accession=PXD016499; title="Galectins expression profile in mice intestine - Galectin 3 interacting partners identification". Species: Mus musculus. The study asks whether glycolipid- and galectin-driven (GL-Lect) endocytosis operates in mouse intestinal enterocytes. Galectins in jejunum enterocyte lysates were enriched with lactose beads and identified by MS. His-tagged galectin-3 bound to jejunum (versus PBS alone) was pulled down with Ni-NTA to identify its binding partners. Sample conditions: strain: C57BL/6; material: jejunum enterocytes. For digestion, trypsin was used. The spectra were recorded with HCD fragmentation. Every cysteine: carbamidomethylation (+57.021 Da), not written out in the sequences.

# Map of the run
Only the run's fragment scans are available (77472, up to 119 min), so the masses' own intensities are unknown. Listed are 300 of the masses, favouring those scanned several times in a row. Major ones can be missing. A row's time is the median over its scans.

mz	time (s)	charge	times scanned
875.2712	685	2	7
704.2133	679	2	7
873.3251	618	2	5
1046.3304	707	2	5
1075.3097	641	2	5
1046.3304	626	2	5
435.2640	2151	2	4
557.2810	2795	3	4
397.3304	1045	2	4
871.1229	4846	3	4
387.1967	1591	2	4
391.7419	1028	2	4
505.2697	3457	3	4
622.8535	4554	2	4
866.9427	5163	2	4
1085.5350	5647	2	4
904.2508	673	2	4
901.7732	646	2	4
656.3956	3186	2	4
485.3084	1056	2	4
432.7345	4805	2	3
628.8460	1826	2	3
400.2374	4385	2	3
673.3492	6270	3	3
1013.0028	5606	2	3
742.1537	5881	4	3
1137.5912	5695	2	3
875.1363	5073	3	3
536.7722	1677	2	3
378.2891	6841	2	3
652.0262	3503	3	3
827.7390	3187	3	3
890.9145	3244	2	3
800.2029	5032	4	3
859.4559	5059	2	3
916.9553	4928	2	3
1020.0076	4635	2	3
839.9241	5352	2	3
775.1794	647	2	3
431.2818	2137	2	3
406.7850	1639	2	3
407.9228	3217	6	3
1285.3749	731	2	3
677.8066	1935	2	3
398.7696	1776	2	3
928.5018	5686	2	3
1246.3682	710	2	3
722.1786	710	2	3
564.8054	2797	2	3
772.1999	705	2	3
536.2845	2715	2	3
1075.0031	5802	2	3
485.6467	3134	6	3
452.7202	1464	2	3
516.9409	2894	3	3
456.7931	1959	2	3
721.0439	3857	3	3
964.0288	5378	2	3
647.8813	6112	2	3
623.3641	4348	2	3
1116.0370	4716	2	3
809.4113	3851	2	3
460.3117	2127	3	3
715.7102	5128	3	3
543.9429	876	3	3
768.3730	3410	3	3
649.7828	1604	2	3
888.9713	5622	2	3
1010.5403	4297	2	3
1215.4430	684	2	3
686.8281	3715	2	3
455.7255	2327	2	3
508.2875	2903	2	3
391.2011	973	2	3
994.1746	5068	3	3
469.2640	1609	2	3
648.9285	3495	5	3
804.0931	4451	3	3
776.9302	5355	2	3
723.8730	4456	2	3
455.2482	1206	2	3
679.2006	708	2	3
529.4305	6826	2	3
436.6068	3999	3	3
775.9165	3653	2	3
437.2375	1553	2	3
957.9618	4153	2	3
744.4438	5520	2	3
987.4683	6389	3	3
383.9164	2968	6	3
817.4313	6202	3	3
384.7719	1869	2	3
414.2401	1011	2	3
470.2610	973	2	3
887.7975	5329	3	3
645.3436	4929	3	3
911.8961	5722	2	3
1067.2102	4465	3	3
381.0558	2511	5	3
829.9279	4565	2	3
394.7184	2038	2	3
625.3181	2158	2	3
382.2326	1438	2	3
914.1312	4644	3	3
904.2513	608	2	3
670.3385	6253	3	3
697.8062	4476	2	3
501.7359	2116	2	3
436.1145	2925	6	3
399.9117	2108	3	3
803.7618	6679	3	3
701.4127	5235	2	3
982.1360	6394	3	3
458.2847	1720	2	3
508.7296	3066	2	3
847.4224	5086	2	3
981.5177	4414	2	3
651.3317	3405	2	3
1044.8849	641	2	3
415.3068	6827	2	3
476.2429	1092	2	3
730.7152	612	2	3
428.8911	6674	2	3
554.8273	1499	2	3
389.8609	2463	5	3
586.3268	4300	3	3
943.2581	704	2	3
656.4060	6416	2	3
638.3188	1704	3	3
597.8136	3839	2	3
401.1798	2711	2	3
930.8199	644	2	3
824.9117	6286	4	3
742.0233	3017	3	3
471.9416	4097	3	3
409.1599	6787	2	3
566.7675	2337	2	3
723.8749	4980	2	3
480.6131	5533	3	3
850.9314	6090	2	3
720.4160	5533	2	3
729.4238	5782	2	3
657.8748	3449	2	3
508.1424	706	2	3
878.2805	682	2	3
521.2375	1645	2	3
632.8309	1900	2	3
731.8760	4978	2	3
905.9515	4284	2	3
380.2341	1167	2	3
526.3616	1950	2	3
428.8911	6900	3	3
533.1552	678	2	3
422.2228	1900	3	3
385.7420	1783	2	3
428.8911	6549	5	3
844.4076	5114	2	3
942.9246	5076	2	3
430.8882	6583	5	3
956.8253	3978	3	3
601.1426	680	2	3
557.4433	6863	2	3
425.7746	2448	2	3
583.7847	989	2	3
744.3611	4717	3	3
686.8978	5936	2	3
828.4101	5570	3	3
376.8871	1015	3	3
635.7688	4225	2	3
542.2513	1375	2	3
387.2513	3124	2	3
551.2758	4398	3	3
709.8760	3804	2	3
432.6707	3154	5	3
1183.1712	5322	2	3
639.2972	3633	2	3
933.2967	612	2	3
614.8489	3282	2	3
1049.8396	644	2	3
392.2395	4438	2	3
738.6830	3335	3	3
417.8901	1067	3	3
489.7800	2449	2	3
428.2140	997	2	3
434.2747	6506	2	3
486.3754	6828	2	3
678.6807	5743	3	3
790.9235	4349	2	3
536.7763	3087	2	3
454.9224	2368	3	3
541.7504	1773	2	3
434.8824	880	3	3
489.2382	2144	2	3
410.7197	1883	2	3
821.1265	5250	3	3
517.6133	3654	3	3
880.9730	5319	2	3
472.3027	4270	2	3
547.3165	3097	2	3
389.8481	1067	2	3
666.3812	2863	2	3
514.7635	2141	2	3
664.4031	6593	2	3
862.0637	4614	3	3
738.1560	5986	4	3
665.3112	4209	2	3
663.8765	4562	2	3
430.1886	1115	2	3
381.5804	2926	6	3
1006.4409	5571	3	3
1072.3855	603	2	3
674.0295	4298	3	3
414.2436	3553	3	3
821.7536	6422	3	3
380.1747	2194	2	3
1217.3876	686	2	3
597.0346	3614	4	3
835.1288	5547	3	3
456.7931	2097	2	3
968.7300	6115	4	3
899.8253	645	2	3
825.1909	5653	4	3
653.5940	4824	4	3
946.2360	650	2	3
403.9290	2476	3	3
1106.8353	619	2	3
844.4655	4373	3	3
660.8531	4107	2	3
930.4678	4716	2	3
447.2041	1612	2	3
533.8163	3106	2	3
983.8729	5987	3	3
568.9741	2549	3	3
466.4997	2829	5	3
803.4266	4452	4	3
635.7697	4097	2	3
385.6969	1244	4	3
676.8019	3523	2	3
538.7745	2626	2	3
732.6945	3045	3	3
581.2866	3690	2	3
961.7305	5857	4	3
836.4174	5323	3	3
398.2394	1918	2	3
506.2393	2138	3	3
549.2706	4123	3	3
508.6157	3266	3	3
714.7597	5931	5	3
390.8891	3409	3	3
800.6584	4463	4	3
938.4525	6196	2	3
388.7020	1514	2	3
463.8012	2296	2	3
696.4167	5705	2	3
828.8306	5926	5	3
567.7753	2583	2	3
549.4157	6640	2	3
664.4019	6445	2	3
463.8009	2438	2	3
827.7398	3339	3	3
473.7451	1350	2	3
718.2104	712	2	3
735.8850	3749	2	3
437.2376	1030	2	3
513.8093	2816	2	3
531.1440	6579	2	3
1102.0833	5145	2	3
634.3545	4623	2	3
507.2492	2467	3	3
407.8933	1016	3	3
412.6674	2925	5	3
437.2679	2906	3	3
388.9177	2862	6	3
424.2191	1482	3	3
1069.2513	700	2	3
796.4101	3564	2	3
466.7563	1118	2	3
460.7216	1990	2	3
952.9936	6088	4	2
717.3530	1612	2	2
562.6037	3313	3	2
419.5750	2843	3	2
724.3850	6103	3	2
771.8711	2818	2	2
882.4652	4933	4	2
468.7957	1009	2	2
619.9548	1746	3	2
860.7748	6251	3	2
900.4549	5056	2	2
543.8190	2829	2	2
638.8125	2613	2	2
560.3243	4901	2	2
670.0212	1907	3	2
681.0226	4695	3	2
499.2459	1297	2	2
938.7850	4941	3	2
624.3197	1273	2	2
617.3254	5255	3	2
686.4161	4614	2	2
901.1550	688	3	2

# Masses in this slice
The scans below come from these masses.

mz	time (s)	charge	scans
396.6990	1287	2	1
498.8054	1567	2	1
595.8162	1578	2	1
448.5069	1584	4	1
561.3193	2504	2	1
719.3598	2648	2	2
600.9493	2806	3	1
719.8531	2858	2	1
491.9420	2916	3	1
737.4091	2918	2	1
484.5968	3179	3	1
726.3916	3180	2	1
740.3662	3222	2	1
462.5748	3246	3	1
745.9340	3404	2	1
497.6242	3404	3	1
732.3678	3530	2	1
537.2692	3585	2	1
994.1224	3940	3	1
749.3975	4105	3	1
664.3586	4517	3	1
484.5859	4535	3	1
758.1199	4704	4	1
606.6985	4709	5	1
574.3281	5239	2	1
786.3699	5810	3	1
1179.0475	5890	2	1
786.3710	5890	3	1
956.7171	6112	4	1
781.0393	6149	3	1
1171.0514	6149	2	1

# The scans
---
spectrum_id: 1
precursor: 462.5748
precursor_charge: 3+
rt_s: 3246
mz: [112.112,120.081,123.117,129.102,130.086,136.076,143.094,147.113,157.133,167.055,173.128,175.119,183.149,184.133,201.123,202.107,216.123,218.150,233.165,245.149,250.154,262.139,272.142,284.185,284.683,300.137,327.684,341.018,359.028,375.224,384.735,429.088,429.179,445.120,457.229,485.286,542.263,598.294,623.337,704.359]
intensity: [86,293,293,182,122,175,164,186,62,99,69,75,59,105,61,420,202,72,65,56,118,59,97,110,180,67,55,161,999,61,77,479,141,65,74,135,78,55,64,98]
Sequences that fit:
* AKLWLSYFDDK, probability 80%
What each peak is: [(147.113, "y1"), (262.139, "y2"), (250.154, "b4^2+"), (129.102, "y1-H2O"), (130.086, "y1-NH3"), (120.081, "imm F"), (136.076, "imm Y")]

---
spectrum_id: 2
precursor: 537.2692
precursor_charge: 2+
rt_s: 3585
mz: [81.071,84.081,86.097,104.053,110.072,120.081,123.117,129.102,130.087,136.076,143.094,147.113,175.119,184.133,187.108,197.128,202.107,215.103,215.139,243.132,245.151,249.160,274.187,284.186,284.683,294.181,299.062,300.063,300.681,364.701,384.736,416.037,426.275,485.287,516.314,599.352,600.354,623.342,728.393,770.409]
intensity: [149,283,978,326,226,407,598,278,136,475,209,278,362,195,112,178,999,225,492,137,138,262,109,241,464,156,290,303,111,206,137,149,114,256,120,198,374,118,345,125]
Sequences that fit:
* VDMPDLEVR, probability 99%
What each peak is: [(175.119, "y1"), (274.187, "y2"), (516.314, "y4"), (728.393, "y6"), (364.701, "y6^2+"), (215.103, "b2"), (187.108, "a2"), (86.097, "imm L/I"), (104.053, "imm M")]

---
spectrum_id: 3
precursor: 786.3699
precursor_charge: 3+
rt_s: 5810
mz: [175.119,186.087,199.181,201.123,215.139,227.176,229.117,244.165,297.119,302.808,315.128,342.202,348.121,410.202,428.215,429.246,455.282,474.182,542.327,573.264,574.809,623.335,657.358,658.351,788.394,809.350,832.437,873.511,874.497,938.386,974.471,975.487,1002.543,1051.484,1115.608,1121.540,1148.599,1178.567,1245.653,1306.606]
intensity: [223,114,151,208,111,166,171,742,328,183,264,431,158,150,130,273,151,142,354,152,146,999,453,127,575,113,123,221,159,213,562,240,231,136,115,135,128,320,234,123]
Sequences that fit:
* EGQLYAM[Oxidation]ELQGFWMDIGQPK, probability 99%
What each peak is: [(244.165, "y2"), (429.246, "y4"), (542.327, "y5"), (657.358, "y6"), (788.394, "y7"), (974.471, "y8"), (1121.540, "y9"), (1178.567, "y10"), (1306.606, "y11"), (315.128, "b3"), (428.215, "b4"), (809.350, "b7"), (938.386, "b8"), (1051.484, "b9"), (297.119, "b3-H2O"), (410.202, "b4-H2O"), (573.264, "b5-H2O"), (186.087, "int. GQ"), (201.123, "int. DI-CO"), (229.117, "int. DI"), (348.121, "int. AM[Oxidation]E")]

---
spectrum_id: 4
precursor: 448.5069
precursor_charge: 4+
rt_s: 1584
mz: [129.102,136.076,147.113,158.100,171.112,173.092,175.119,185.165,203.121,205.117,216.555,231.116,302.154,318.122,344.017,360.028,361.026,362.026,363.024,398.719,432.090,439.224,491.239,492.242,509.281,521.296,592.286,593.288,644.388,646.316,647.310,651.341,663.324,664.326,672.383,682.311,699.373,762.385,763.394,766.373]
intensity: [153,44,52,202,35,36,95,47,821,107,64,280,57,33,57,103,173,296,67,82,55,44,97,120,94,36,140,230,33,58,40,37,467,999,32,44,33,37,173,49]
Sequences that fit:
* RGLVM[Oxidation]VKPGSIQPHQK, probability 90%
What each peak is: [(147.113, "y1"), (509.281, "y4"), (672.383, "b6"), (521.296, "b10^2+"), (129.102, "y1-H2O"), (439.224, "y8-NH3^2+"), (644.388, "a6")]

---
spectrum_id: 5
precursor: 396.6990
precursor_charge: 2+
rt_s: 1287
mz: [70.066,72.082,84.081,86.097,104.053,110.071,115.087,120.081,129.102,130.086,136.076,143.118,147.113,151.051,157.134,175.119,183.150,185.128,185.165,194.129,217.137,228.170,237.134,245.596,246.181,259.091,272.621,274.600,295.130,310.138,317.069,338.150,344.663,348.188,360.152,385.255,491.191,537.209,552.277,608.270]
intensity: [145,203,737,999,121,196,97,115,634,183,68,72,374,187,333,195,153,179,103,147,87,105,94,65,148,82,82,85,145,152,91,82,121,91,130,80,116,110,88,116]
Sequences that fit:
* LAMESNK, probability 90%
What each peak is: [(147.113, "y1"), (348.188, "y3"), (608.270, "y5"), (185.128, "b2"), (129.102, "y1-H2O"), (130.086, "y1-NH3"), (157.134, "a2"), (84.081, "imm K-NH3"), (86.097, "imm L/I"), (104.053, "imm M")]

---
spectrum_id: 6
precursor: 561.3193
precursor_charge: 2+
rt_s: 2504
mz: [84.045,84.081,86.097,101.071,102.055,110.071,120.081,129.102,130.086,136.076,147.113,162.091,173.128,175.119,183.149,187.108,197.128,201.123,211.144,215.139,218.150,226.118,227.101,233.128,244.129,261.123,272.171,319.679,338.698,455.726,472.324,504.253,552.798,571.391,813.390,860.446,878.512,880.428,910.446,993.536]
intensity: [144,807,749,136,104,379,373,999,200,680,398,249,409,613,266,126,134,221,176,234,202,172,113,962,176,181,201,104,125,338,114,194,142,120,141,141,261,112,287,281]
Sequences that fit:
* KDSGYVIALR, probability 99%
What each peak is: [(175.119, "y1"), (472.324, "y4"), (571.391, "y5"), (878.512, "y8"), (993.536, "y9"), (244.129, "b2"), (226.118, "b2-H2O"), (227.101, "b2-NH3"), (84.081, "imm K-NH3"), (86.097, "imm L/I"), (136.076, "imm Y")]

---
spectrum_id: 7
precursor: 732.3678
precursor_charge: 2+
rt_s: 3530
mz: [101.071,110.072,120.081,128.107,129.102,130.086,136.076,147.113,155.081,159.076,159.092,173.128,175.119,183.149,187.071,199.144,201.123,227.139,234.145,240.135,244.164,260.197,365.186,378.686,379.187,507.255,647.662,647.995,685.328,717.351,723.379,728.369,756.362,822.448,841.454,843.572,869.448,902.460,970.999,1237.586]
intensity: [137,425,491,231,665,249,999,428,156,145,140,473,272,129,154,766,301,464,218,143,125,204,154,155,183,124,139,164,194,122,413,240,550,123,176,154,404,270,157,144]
Sequences that fit:
* [Delta:H(2)C(2)]-SIVDNWPENHVK, probability 30%
What each peak is: [(147.113, "y1"), (723.379, "y6"), (1237.586, "y10"), (227.139, "b2"), (129.102, "y1-H2O"), (130.086, "y1-NH3"), (199.144, "a2"), (110.072, "imm H"), (159.092, "imm W")]

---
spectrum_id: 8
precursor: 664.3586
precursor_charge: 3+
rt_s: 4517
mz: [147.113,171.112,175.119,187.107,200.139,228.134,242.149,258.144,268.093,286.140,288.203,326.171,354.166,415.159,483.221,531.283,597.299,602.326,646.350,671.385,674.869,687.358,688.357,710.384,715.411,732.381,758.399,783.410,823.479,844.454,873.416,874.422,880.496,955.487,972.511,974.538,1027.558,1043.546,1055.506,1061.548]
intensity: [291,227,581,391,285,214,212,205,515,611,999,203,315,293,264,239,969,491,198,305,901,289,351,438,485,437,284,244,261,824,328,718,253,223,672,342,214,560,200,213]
Sequences that fit:
* GGIGPFSEPVNIIIPEHSK, probability 90%
What each peak is: [(147.113, "y1"), (597.299, "y5"), (710.384, "y6"), (228.134, "b3"), (1055.506, "b11"), (483.221, "y4-NH3"), (200.139, "a3")]

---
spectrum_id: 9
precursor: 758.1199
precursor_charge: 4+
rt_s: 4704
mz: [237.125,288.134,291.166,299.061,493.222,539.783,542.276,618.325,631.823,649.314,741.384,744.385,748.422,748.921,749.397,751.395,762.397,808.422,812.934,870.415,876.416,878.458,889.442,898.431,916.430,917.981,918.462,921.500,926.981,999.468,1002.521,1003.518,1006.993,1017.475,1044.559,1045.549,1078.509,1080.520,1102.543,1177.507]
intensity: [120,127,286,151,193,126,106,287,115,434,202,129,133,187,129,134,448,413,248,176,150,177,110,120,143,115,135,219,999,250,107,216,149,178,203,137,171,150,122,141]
Sequences that fit:
* GTFVHSTWTCPMEVLRDHLLGVSDSGK, probability 90%
What each peak is: [(291.166, "y3"), (493.222, "y5"), (649.314, "y7"), (762.397, "y8"), (812.934, "y15^2+"), (878.458, "y16^2+"), (926.981, "y17^2+"), (618.325, "y17^3+"), (1006.993, "y18^2+"), (542.276, "b5"), (916.430, "b8"), (1017.475, "b9"), (1177.507, "b10"), (744.385, "y8-H2O"), (917.981, "y17-H2O^2+"), (918.462, "y17-NH3^2+"), (288.134, "b3-H2O"), (999.468, "b9-H2O")]

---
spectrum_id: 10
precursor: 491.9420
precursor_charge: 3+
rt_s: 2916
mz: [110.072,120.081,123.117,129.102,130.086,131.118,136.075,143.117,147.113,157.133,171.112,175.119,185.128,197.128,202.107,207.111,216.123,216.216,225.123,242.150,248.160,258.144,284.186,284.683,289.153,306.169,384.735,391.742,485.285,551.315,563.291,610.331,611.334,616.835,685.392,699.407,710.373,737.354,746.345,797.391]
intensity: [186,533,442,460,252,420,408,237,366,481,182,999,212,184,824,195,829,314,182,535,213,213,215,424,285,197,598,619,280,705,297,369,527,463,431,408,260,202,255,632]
Sequences that fit:
* LQMPTADRVTLTK, probability 90%
What each peak is: [(147.113, "y1"), (248.160, "y2"), (551.315, "y10^2+"), (616.835, "y11^2+"), (242.150, "b2"), (129.102, "y1-H2O"), (130.086, "y1-NH3"), (225.123, "b2-NH3")]

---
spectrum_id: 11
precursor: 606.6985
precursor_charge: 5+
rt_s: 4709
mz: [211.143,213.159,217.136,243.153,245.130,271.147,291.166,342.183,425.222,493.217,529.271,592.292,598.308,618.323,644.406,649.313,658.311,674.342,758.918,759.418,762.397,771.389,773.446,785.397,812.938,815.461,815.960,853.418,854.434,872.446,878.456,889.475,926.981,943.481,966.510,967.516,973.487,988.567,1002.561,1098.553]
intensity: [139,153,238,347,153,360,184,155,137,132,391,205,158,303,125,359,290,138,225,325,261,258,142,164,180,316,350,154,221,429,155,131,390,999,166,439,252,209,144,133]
The same neutral mass as scan 9, at another charge and at about the same time. The peaks in common include that scan's y3, y7, y8, y15^2+, y16^2+, y17^2+ and y17^3+.
Sequences that fit:
* GTFVHSTWTCPMEVLRDHLLGVSDSGK, probability 90%
What each peak is: [(291.166, "y3"), (592.292, "y6"), (649.313, "y7"), (762.397, "y8"), (812.938, "y15^2+"), (878.456, "y16^2+"), (926.981, "y17^2+"), (618.323, "y17^3+")]

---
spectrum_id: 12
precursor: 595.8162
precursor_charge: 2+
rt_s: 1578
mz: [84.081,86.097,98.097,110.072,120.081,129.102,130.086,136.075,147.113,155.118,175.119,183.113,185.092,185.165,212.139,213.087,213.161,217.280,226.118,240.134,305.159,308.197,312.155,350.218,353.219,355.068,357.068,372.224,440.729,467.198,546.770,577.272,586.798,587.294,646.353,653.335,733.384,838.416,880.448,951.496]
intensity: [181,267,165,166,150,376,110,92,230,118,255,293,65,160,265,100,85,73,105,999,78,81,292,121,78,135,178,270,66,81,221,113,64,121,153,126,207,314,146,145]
Sequences that fit:
* [Delta:H(2)C(2)]-VNIGQGSHPQK, probability 80%
What each peak is: [(147.113, "y1"), (372.224, "y3"), (653.335, "y6"), (838.416, "y8"), (951.496, "y9"), (240.134, "b2"), (353.219, "b3"), (129.102, "y1-H2O"), (130.086, "y1-NH3"), (98.097, "a1"), (212.139, "a2"), (226.118, "int. PQ"), (84.081, "imm K-NH3"), (86.097, "imm L/I"), (110.072, "imm H")]

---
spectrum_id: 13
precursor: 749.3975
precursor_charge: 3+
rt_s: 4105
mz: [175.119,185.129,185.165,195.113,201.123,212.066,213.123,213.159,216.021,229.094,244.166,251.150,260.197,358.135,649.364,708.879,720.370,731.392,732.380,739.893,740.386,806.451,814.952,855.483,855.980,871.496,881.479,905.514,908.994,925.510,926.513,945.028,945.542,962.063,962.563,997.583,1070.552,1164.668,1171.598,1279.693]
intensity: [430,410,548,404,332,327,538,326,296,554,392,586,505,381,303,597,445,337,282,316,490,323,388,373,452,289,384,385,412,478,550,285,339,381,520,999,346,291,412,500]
Sequences that fit:
* NNEFIVIHN[Deamidated]GIITNYKDLK, probability 98%
What each peak is: [(260.197, "y2"), (881.479, "y7"), (1164.668, "y10"), (1279.693, "y11"), (708.879, "y12^2+"), (814.952, "y14^2+"), (871.496, "y15^2+"), (945.028, "y16^2+"), (229.094, "b2"), (358.135, "b3"), (649.364, "y5-NH3"), (806.451, "y14-NH3^2+"), (212.066, "b2-NH3")]

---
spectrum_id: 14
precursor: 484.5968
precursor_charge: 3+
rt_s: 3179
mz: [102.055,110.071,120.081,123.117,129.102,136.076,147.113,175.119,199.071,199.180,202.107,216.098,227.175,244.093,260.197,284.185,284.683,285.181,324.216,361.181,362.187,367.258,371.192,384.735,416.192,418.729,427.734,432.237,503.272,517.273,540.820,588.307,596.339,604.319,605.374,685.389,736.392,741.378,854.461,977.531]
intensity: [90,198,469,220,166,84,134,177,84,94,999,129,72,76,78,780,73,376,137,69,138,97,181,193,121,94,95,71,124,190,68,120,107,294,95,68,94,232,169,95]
Sequences that fit:
* NEQLILHTAWAR, probability 99%
What each peak is: [(175.119, "y1"), (432.237, "y3"), (503.272, "y4"), (604.319, "y5"), (741.378, "y6"), (371.192, "y6^2+"), (854.461, "y7"), (427.734, "y7^2+"), (540.820, "y9^2+"), (244.093, "b2"), (362.187, "y6-H2O^2+"), (418.729, "y7-H2O^2+"), (596.339, "y10-NH3^2+"), (216.098, "a2"), (102.055, "imm E"), (110.071, "imm H")]

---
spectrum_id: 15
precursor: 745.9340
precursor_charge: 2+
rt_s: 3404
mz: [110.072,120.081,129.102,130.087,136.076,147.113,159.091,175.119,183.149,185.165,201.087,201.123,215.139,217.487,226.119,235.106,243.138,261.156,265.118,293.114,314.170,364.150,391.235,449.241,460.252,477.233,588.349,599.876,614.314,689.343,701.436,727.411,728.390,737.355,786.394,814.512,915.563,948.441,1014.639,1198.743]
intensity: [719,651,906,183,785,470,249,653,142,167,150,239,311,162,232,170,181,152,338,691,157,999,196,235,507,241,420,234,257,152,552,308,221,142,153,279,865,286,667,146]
Sequences that fit:
* YEAIVTILKPSTR, probability 99%
What each peak is: [(175.119, "y1"), (460.252, "y4"), (588.349, "y5"), (701.436, "y6"), (814.512, "y7"), (915.563, "y8"), (1014.639, "y9"), (1198.743, "y11"), (599.876, "y11^2+"), (293.114, "b2"), (364.150, "b3"), (477.233, "b4"), (265.118, "a2"), (449.241, "a4"), (201.087, "int. EA"), (201.123, "int. VT"), (215.139, "int. TI"), (314.170, "int. EAI"), (136.076, "imm Y")]

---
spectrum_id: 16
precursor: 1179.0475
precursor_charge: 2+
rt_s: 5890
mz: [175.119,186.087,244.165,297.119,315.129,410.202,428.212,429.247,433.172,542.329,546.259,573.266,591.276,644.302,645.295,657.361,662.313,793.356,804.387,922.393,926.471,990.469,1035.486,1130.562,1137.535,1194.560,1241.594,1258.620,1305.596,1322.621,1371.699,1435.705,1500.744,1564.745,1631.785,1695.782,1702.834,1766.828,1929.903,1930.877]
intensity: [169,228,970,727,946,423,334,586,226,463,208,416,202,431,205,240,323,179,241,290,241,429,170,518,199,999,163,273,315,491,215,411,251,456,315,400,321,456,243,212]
The same neutral mass as scan 3, at another charge. A modification may sit on another residue here, which would move the fragments between the two sites. The peaks in common include scan 3's b3, b4, y2, y4, y5 and y6.
Sequences that fit:
* EGQLYAMELQGFWM[Oxidation]DIGQPK, probability 99%
What each peak is: [(244.165, "y2"), (429.247, "y4"), (542.329, "y5"), (657.361, "y6"), (804.387, "y7"), (990.469, "y8"), (1137.535, "y9"), (1194.560, "y10"), (1322.621, "y11"), (1435.705, "y12"), (1564.745, "y13"), (1695.782, "y14"), (1766.828, "y15"), (1929.903, "y16"), (315.129, "b3"), (428.212, "b4"), (591.276, "b5"), (662.313, "b6"), (793.356, "b7"), (922.393, "b8"), (1035.486, "b9"), (926.471, "y8-CH4SO"), (1130.562, "y10-CH4SO"), (1258.620, "y11-CH4SO"), (1305.596, "y11-NH3"), (1371.699, "y12-CH4SO"), (1500.744, "y13-CH4SO"), (1631.785, "y14-CH4SO"), (1702.834, "y15-CH4SO"), (297.119, "b3-H2O"), (410.202, "b4-H2O"), (573.266, "b5-H2O"), (644.302, "b6-H2O"), (645.295, "b6-NH3"), (186.087, "int. GQ"), (433.172, "int. M[Oxidation]DIG")]

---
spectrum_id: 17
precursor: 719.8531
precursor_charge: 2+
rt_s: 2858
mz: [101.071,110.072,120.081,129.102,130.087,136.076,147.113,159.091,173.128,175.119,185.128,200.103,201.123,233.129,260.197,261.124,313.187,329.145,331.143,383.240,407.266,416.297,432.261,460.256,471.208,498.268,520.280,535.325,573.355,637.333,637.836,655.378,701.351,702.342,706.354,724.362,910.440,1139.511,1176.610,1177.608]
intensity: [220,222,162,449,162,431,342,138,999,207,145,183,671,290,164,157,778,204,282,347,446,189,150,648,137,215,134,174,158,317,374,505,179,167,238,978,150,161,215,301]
Sequences that fit:
* SIVDNWPEN[Deamidated]HVK, probability 99%
What each peak is: [(147.113, "y1"), (383.240, "y3"), (498.268, "y4"), (724.362, "y6"), (910.440, "y7"), (1139.511, "y9"), (201.123, "b2"), (129.102, "y1-H2O"), (130.087, "y1-NH3"), (706.354, "y6-H2O"), (173.128, "a2"), (329.145, "int. VDN"), (110.072, "imm H"), (159.091, "imm W")]

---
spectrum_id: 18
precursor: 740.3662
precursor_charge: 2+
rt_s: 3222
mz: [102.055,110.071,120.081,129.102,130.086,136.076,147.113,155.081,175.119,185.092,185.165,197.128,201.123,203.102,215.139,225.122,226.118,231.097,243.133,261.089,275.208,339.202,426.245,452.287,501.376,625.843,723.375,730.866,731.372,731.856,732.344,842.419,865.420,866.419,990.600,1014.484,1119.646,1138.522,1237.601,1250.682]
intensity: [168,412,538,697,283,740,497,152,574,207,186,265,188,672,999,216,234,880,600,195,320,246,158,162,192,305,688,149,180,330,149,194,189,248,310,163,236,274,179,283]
Sequences that fit:
* [Acetyl]-SIVDNWPENHVK, probability 35%
What each peak is: [(147.113, "y1"), (723.375, "y6"), (1138.522, "y9"), (1237.601, "y10"), (243.133, "b2"), (129.102, "y1-H2O"), (130.086, "y1-NH3"), (225.122, "b2-H2O"), (102.055, "a1"), (215.139, "a2"), (110.071, "imm H")]

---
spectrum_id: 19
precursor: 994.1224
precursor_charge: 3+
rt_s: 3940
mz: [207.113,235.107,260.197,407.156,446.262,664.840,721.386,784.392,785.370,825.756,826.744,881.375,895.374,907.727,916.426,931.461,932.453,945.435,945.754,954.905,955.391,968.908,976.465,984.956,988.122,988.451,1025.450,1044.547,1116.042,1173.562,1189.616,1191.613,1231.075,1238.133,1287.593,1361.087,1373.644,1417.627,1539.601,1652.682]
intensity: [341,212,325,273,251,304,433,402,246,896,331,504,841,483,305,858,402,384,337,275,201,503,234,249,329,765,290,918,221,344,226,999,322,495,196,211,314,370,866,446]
Sequences that fit:
* FSGDLDDQTCREDLHFLFSNHGEIK, probability 99%
What each peak is: [(260.197, "y2"), (446.262, "y4"), (784.392, "y7"), (931.461, "y8"), (1044.547, "y9"), (1191.613, "y10"), (664.840, "y11^2+"), (721.386, "y12^2+"), (1116.042, "y18^2+"), (1173.562, "y19^2+"), (1231.075, "y20^2+"), (1287.593, "y21^2+"), (1373.644, "y23^2+"), (235.107, "b2"), (407.156, "b4"), (1539.601, "b13"), (1652.682, "b14"), (895.374, "b15^2+"), (968.908, "b16^2+"), (1025.450, "b17^2+"), (1361.087, "b23^2+"), (1417.627, "b24^2+"), (207.113, "a2"), (988.122, "p-H2O^3+"), (988.451, "p-NH3^3+")]

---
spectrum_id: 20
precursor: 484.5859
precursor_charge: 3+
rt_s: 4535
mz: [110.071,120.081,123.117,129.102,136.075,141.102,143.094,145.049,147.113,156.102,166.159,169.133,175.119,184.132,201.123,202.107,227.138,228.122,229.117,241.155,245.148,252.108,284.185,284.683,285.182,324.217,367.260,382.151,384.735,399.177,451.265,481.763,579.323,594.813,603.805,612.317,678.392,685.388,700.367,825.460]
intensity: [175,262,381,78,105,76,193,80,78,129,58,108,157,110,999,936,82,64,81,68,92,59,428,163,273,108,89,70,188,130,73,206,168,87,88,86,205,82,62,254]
Sequences that fit:
* DIFNHFVQLYR, probability 99%
What each peak is: [(175.119, "y1"), (451.265, "y3"), (579.323, "y4"), (678.392, "y5"), (825.460, "y6"), (481.763, "y7^2+"), (612.317, "y9^2+"), (229.117, "b2"), (603.805, "y9-NH3^2+"), (201.123, "a2"), (252.108, "int. NH"), (399.177, "int. FNH"), (110.071, "imm H"), (120.081, "imm F"), (136.075, "imm Y")]

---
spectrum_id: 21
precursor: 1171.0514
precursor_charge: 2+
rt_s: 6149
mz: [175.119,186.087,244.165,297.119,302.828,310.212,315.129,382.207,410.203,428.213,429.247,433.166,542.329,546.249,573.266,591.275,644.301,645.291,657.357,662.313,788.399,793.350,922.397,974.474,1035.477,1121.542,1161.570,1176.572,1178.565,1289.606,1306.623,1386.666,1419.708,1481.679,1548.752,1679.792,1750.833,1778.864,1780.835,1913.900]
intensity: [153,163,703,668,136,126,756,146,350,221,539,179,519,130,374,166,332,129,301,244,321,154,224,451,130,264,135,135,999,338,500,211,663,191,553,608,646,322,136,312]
Against scan 16, the neutral mass is about 15.99 Da lighter. The peaks in common include scan 16's b6, b7, b8, b9, y2, y4, y5 and y6. Moved by the same mass: scan 16's y7 to 788.399, y8 to 974.474, y9 to 1121.542, y10 to 1178.565, y11 to 1306.623.
Sequences that fit:
* EGQLYAMELQGFWMDIGQPK, probability 99%
What each peak is: [(244.165, "y2"), (429.247, "y4"), (542.329, "y5"), (657.357, "y6"), (788.399, "y7"), (974.474, "y8"), (1121.542, "y9"), (1178.565, "y10"), (1306.623, "y11"), (1419.708, "y12"), (1548.752, "y13"), (1679.792, "y14"), (1750.833, "y15"), (1913.900, "y16"), (315.129, "b3"), (428.213, "b4"), (591.275, "b5"), (662.313, "b6"), (793.350, "b7"), (922.397, "b8"), (1035.477, "b9"), (1289.606, "y11-NH3"), (297.119, "b3-H2O"), (410.203, "b4-H2O"), (573.266, "b5-H2O"), (644.301, "b6-H2O"), (645.291, "b6-NH3"), (186.087, "int. GQ")]

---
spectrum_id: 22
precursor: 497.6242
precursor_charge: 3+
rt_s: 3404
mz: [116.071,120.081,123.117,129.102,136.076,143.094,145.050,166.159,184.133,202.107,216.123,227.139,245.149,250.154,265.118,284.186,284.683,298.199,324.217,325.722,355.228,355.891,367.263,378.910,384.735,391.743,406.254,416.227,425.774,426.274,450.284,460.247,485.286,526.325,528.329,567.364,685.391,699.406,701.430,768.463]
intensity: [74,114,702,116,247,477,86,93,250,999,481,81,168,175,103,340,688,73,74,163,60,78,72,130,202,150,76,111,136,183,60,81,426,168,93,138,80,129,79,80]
Sequences that fit:
* YEAIVTILKPSTR, probability 60%
What each peak is: [(460.247, "y4"), (701.430, "y6"), (265.118, "a2"), (136.076, "imm Y")]

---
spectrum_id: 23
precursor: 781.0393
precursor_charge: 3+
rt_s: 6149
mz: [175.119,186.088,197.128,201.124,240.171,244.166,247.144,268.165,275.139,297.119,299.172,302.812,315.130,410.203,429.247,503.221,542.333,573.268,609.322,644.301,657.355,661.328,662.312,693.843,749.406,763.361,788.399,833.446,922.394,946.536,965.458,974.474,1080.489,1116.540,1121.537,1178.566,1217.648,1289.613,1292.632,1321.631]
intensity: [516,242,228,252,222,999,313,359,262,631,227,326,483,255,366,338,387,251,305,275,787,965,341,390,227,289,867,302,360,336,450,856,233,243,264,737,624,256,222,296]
The same neutral mass as scan 21, in a different charge state and at about the same time. Recurring here: that scan's y2, y4, y5, y6, y7, y8, y9 and y10.
Sequences that fit:
* EGQLYAMELQGFWMDIGQPK, probability 99%
What each peak is: [(244.166, "y2"), (429.247, "y4"), (542.333, "y5"), (657.355, "y6"), (788.399, "y7"), (974.474, "y8"), (1121.537, "y9"), (1178.566, "y10"), (315.130, "b3"), (662.312, "b6"), (922.394, "b8"), (1289.613, "y11-NH3"), (297.119, "b3-H2O"), (410.203, "b4-H2O"), (573.268, "b5-H2O"), (644.301, "b6-H2O"), (186.088, "int. GQ"), (299.172, "int. GQL")]

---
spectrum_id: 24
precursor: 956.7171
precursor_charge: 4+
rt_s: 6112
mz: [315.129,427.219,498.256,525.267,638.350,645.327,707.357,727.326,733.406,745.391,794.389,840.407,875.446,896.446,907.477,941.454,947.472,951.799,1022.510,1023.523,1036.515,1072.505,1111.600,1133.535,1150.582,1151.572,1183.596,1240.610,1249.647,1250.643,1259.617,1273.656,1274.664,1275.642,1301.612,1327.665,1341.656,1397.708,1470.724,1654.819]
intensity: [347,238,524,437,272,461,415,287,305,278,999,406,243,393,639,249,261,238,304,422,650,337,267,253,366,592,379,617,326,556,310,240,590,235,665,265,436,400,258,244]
Sequences that fit:
* DITTVNFPPALASGGGYTMSSQLTLPAVECPEGESVK, probability 60%
What each peak is: [(1133.535, "y10"), (1301.612, "y12"), (1327.665, "b13"), (1022.510, "y19-H2O^2+")]

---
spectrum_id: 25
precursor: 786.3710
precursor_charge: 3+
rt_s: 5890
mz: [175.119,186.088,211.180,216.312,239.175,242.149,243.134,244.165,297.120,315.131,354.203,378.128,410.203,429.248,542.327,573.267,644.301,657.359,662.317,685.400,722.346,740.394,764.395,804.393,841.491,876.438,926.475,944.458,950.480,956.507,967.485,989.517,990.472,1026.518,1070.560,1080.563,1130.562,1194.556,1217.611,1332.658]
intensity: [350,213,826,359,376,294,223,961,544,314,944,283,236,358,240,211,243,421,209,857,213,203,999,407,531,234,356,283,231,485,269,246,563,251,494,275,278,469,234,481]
Same precursor as scan 3. A modification may sit on another residue here, which would move the fragments between the two sites. Shared peaks include scan 3's b3, y2, y4, y5 and y6.
Sequences that fit:
* EGQLYAMELQGFWM[Oxidation]DIGQPK, probability 90%
What each peak is: [(244.165, "y2"), (429.248, "y4"), (542.327, "y5"), (657.359, "y6"), (804.393, "y7"), (990.472, "y8"), (1194.556, "y10"), (315.131, "b3"), (662.317, "b6"), (740.394, "y7-CH4SO"), (926.475, "y8-CH4SO"), (1130.562, "y10-CH4SO"), (297.120, "b3-H2O"), (410.203, "b4-H2O"), (573.267, "b5-H2O"), (644.301, "b6-H2O")]

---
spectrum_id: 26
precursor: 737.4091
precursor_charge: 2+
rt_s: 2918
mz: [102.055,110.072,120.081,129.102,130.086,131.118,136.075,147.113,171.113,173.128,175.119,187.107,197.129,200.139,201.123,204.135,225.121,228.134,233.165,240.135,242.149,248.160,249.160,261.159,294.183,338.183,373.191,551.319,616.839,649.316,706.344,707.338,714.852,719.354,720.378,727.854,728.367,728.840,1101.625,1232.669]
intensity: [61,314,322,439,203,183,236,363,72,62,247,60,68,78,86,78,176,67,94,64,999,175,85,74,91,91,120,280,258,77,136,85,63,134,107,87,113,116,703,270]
Same neutral mass as scan 10, at another charge and at about the same time. Recurring here: scan 10's b2, y1, y2, y10^2+ and y11^2+.
Sequences that fit:
* LQMPTADRVTLTK, probability 90%
What each peak is: [(147.113, "y1"), (248.160, "y2"), (1101.625, "y10"), (551.319, "y10^2+"), (1232.669, "y11"), (616.839, "y11^2+"), (242.149, "b2"), (373.191, "b3"), (129.102, "y1-H2O"), (130.086, "y1-NH3"), (225.121, "b2-NH3"), (173.128, "int. VT-CO"), (201.123, "int. VT")]

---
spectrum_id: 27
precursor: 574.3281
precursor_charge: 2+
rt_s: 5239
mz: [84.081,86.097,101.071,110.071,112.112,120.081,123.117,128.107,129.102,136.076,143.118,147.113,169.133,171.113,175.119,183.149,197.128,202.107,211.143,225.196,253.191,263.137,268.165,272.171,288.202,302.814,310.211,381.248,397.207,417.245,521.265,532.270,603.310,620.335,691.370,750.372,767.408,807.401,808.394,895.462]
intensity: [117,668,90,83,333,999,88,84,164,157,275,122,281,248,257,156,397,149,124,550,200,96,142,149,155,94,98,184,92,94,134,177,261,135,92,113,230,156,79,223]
Sequences that fit:
* [Delta:H(2)C(2)]-LLQFVTGTSR, probability 85%
What each peak is: [(175.119, "y1"), (521.265, "y5"), (620.335, "y6"), (767.408, "y7"), (895.462, "y8"), (253.191, "b2"), (381.248, "b3"), (603.310, "y6-NH3"), (750.372, "y7-NH3"), (112.112, "a1"), (225.196, "a2"), (86.097, "imm L/I"), (101.071, "imm Q"), (120.081, "imm F")]

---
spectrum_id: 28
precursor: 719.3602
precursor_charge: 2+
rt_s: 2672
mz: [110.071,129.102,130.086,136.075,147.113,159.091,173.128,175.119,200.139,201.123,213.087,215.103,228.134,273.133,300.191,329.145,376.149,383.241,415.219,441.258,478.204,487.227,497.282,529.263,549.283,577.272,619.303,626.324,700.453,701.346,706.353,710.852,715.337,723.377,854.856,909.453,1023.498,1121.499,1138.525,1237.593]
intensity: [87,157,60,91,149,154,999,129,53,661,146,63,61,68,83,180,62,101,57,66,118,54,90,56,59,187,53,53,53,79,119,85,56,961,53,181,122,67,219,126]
Compared with scan 17, this peptide measures about 0.99 Da lighter. Shared peaks include scan 17's b2, y1 and y3. Moved by the same mass: that scan's y4 to 497.282, y6 to 723.377, y7 to 909.453, y9 to 1138.525.
Sequences that fit:
* SIVDNWPENHVK, probability 99%
What each peak is: [(147.113, "y1"), (383.241, "y3"), (497.282, "y4"), (626.324, "y5"), (723.377, "y6"), (909.453, "y7"), (1023.498, "y8"), (1138.525, "y9"), (1237.593, "y10"), (619.303, "y10^2+"), (201.123, "b2"), (300.191, "b3"), (415.219, "b4"), (529.263, "b5"), (715.337, "b6"), (129.102, "y1-H2O"), (130.086, "y1-NH3"), (706.353, "y6-NH3"), (1121.499, "y9-NH3"), (173.128, "a2"), (215.103, "int. VD"), (329.145, "int. VDN"), (478.204, "int. PENH"), (577.272, "int. PENHV"), (110.071, "imm H"), (159.091, "imm W")]

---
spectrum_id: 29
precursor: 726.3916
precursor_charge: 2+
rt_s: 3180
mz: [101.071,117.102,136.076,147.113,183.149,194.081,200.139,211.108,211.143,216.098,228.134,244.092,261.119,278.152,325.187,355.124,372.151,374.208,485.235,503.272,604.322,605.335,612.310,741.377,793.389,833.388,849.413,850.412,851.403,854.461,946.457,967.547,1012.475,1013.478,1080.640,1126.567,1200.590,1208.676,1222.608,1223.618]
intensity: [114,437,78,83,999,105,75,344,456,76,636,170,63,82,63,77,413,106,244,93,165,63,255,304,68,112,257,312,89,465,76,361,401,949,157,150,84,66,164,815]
The same neutral mass as scan 14, in a different charge state and at about the same time. The peaks in common include that scan's b2, y4, y5, y6 and y7.
Sequences that fit:
* NEQLILHTAWAR, probability 99%
What each peak is: [(503.272, "y4"), (604.322, "y5"), (741.377, "y6"), (854.461, "y7"), (967.547, "y8"), (1080.640, "y9"), (244.092, "b2"), (372.151, "b3"), (485.235, "b4"), (355.124, "b3-NH3"), (216.098, "a2"), (101.071, "imm Q")]
Likely interfering peptide: VQPIYGGTNEIMK (2+), giving y1 147.113, b2 228.134, y2 278.152, b3 325.187, y8 849.413, y9 1012.475, y11 1222.608

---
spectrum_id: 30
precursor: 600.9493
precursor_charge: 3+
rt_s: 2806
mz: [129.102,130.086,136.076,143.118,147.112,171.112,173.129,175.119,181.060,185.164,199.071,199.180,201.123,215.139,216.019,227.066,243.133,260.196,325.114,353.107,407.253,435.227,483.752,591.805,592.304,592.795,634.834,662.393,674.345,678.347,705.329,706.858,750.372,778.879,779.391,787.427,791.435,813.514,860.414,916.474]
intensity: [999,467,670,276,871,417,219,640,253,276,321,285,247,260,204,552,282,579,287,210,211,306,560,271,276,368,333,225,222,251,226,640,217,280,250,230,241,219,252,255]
Sequences that fit:
* EDGSGSAYDKESMAIIK, probability 99%
What each peak is: [(147.112, "y1"), (260.196, "y2"), (662.393, "y6"), (791.435, "y7"), (634.834, "y11^2+"), (678.347, "y12^2+"), (706.858, "y13^2+"), (750.372, "y14^2+"), (778.879, "y15^2+"), (129.102, "y1-H2O"), (130.086, "y1-NH3"), (227.066, "b2-H2O"), (136.076, "imm Y")]

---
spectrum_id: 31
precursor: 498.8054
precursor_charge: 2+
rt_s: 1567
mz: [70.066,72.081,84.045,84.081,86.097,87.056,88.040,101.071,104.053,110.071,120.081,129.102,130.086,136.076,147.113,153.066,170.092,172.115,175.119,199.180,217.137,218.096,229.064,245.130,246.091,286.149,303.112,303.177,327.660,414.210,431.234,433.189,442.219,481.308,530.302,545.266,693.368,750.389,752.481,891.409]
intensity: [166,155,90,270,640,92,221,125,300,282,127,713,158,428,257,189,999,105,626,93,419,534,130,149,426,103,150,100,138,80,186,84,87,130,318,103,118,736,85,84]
Sequences that fit:
* MLLNLHKK, probability 90%
What each peak is: [(147.113, "y1"), (752.481, "y6"), (245.130, "b2"), (129.102, "y1-H2O"), (130.086, "y1-NH3"), (217.137, "a2"), (84.081, "imm K-NH3"), (86.097, "imm L/I"), (87.056, "imm N"), (104.053, "imm M"), (110.071, "imm H")]

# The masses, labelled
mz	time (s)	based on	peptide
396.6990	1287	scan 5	LAMESNK
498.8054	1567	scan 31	MLLNLHKK
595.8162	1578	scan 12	[Delta:H(2)C(2)]-VNIGQGSHPQK (uncertain)
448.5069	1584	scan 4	RGLVM[Oxidation]VKPGSIQPHQK
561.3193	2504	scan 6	KDSGYVIALR
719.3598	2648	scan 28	SIVDNWPENHVK
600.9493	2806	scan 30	EDGSGSAYDKESMAIIK
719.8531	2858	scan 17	SIVDNWPEN[Deamidated]HVK
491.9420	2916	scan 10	LQMPTADRVTLTK
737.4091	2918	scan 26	LQMPTADRVTLTK
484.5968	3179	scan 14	NEQLILHTAWAR
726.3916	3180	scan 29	NEQLILHTAWAR
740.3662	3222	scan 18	[Acetyl]-SIVDNWPENHVK (only a guess)
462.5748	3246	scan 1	AKLWLSYFDDK (uncertain)
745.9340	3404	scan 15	YEAIVTILKPSTR
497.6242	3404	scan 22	YEAIVTILKPSTR (uncertain)
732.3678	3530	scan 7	[Delta:H(2)C(2)]-SIVDNWPENHVK (only a guess)
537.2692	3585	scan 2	VDMPDLEVR
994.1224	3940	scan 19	FSGDLDDQTCREDLHFLFSNHGEIK
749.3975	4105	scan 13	NNEFIVIHN[Deamidated]GIITNYKDLK
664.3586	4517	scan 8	GGIGPFSEPVNIIIPEHSK
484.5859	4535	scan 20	DIFNHFVQLYR
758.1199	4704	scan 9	GTFVHSTWTCPMEVLRDHLLGVSDSGK
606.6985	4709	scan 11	GTFVHSTWTCPMEVLRDHLLGVSDSGK
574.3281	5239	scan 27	[Delta:H(2)C(2)]-LLQFVTGTSR
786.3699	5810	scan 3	EGQLYAM[Oxidation]ELQGFWMDIGQPK
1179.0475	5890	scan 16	EGQLYAMELQGFWM[Oxidation]DIGQPK
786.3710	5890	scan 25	EGQLYAMELQGFWM[Oxidation]DIGQPK
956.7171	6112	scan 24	DITTVNFPPALASGGGYTMSSQLTLPAVECPEGESVK (uncertain)
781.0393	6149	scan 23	EGQLYAMELQGFWMDIGQPK
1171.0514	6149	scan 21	EGQLYAMELQGFWMDIGQPK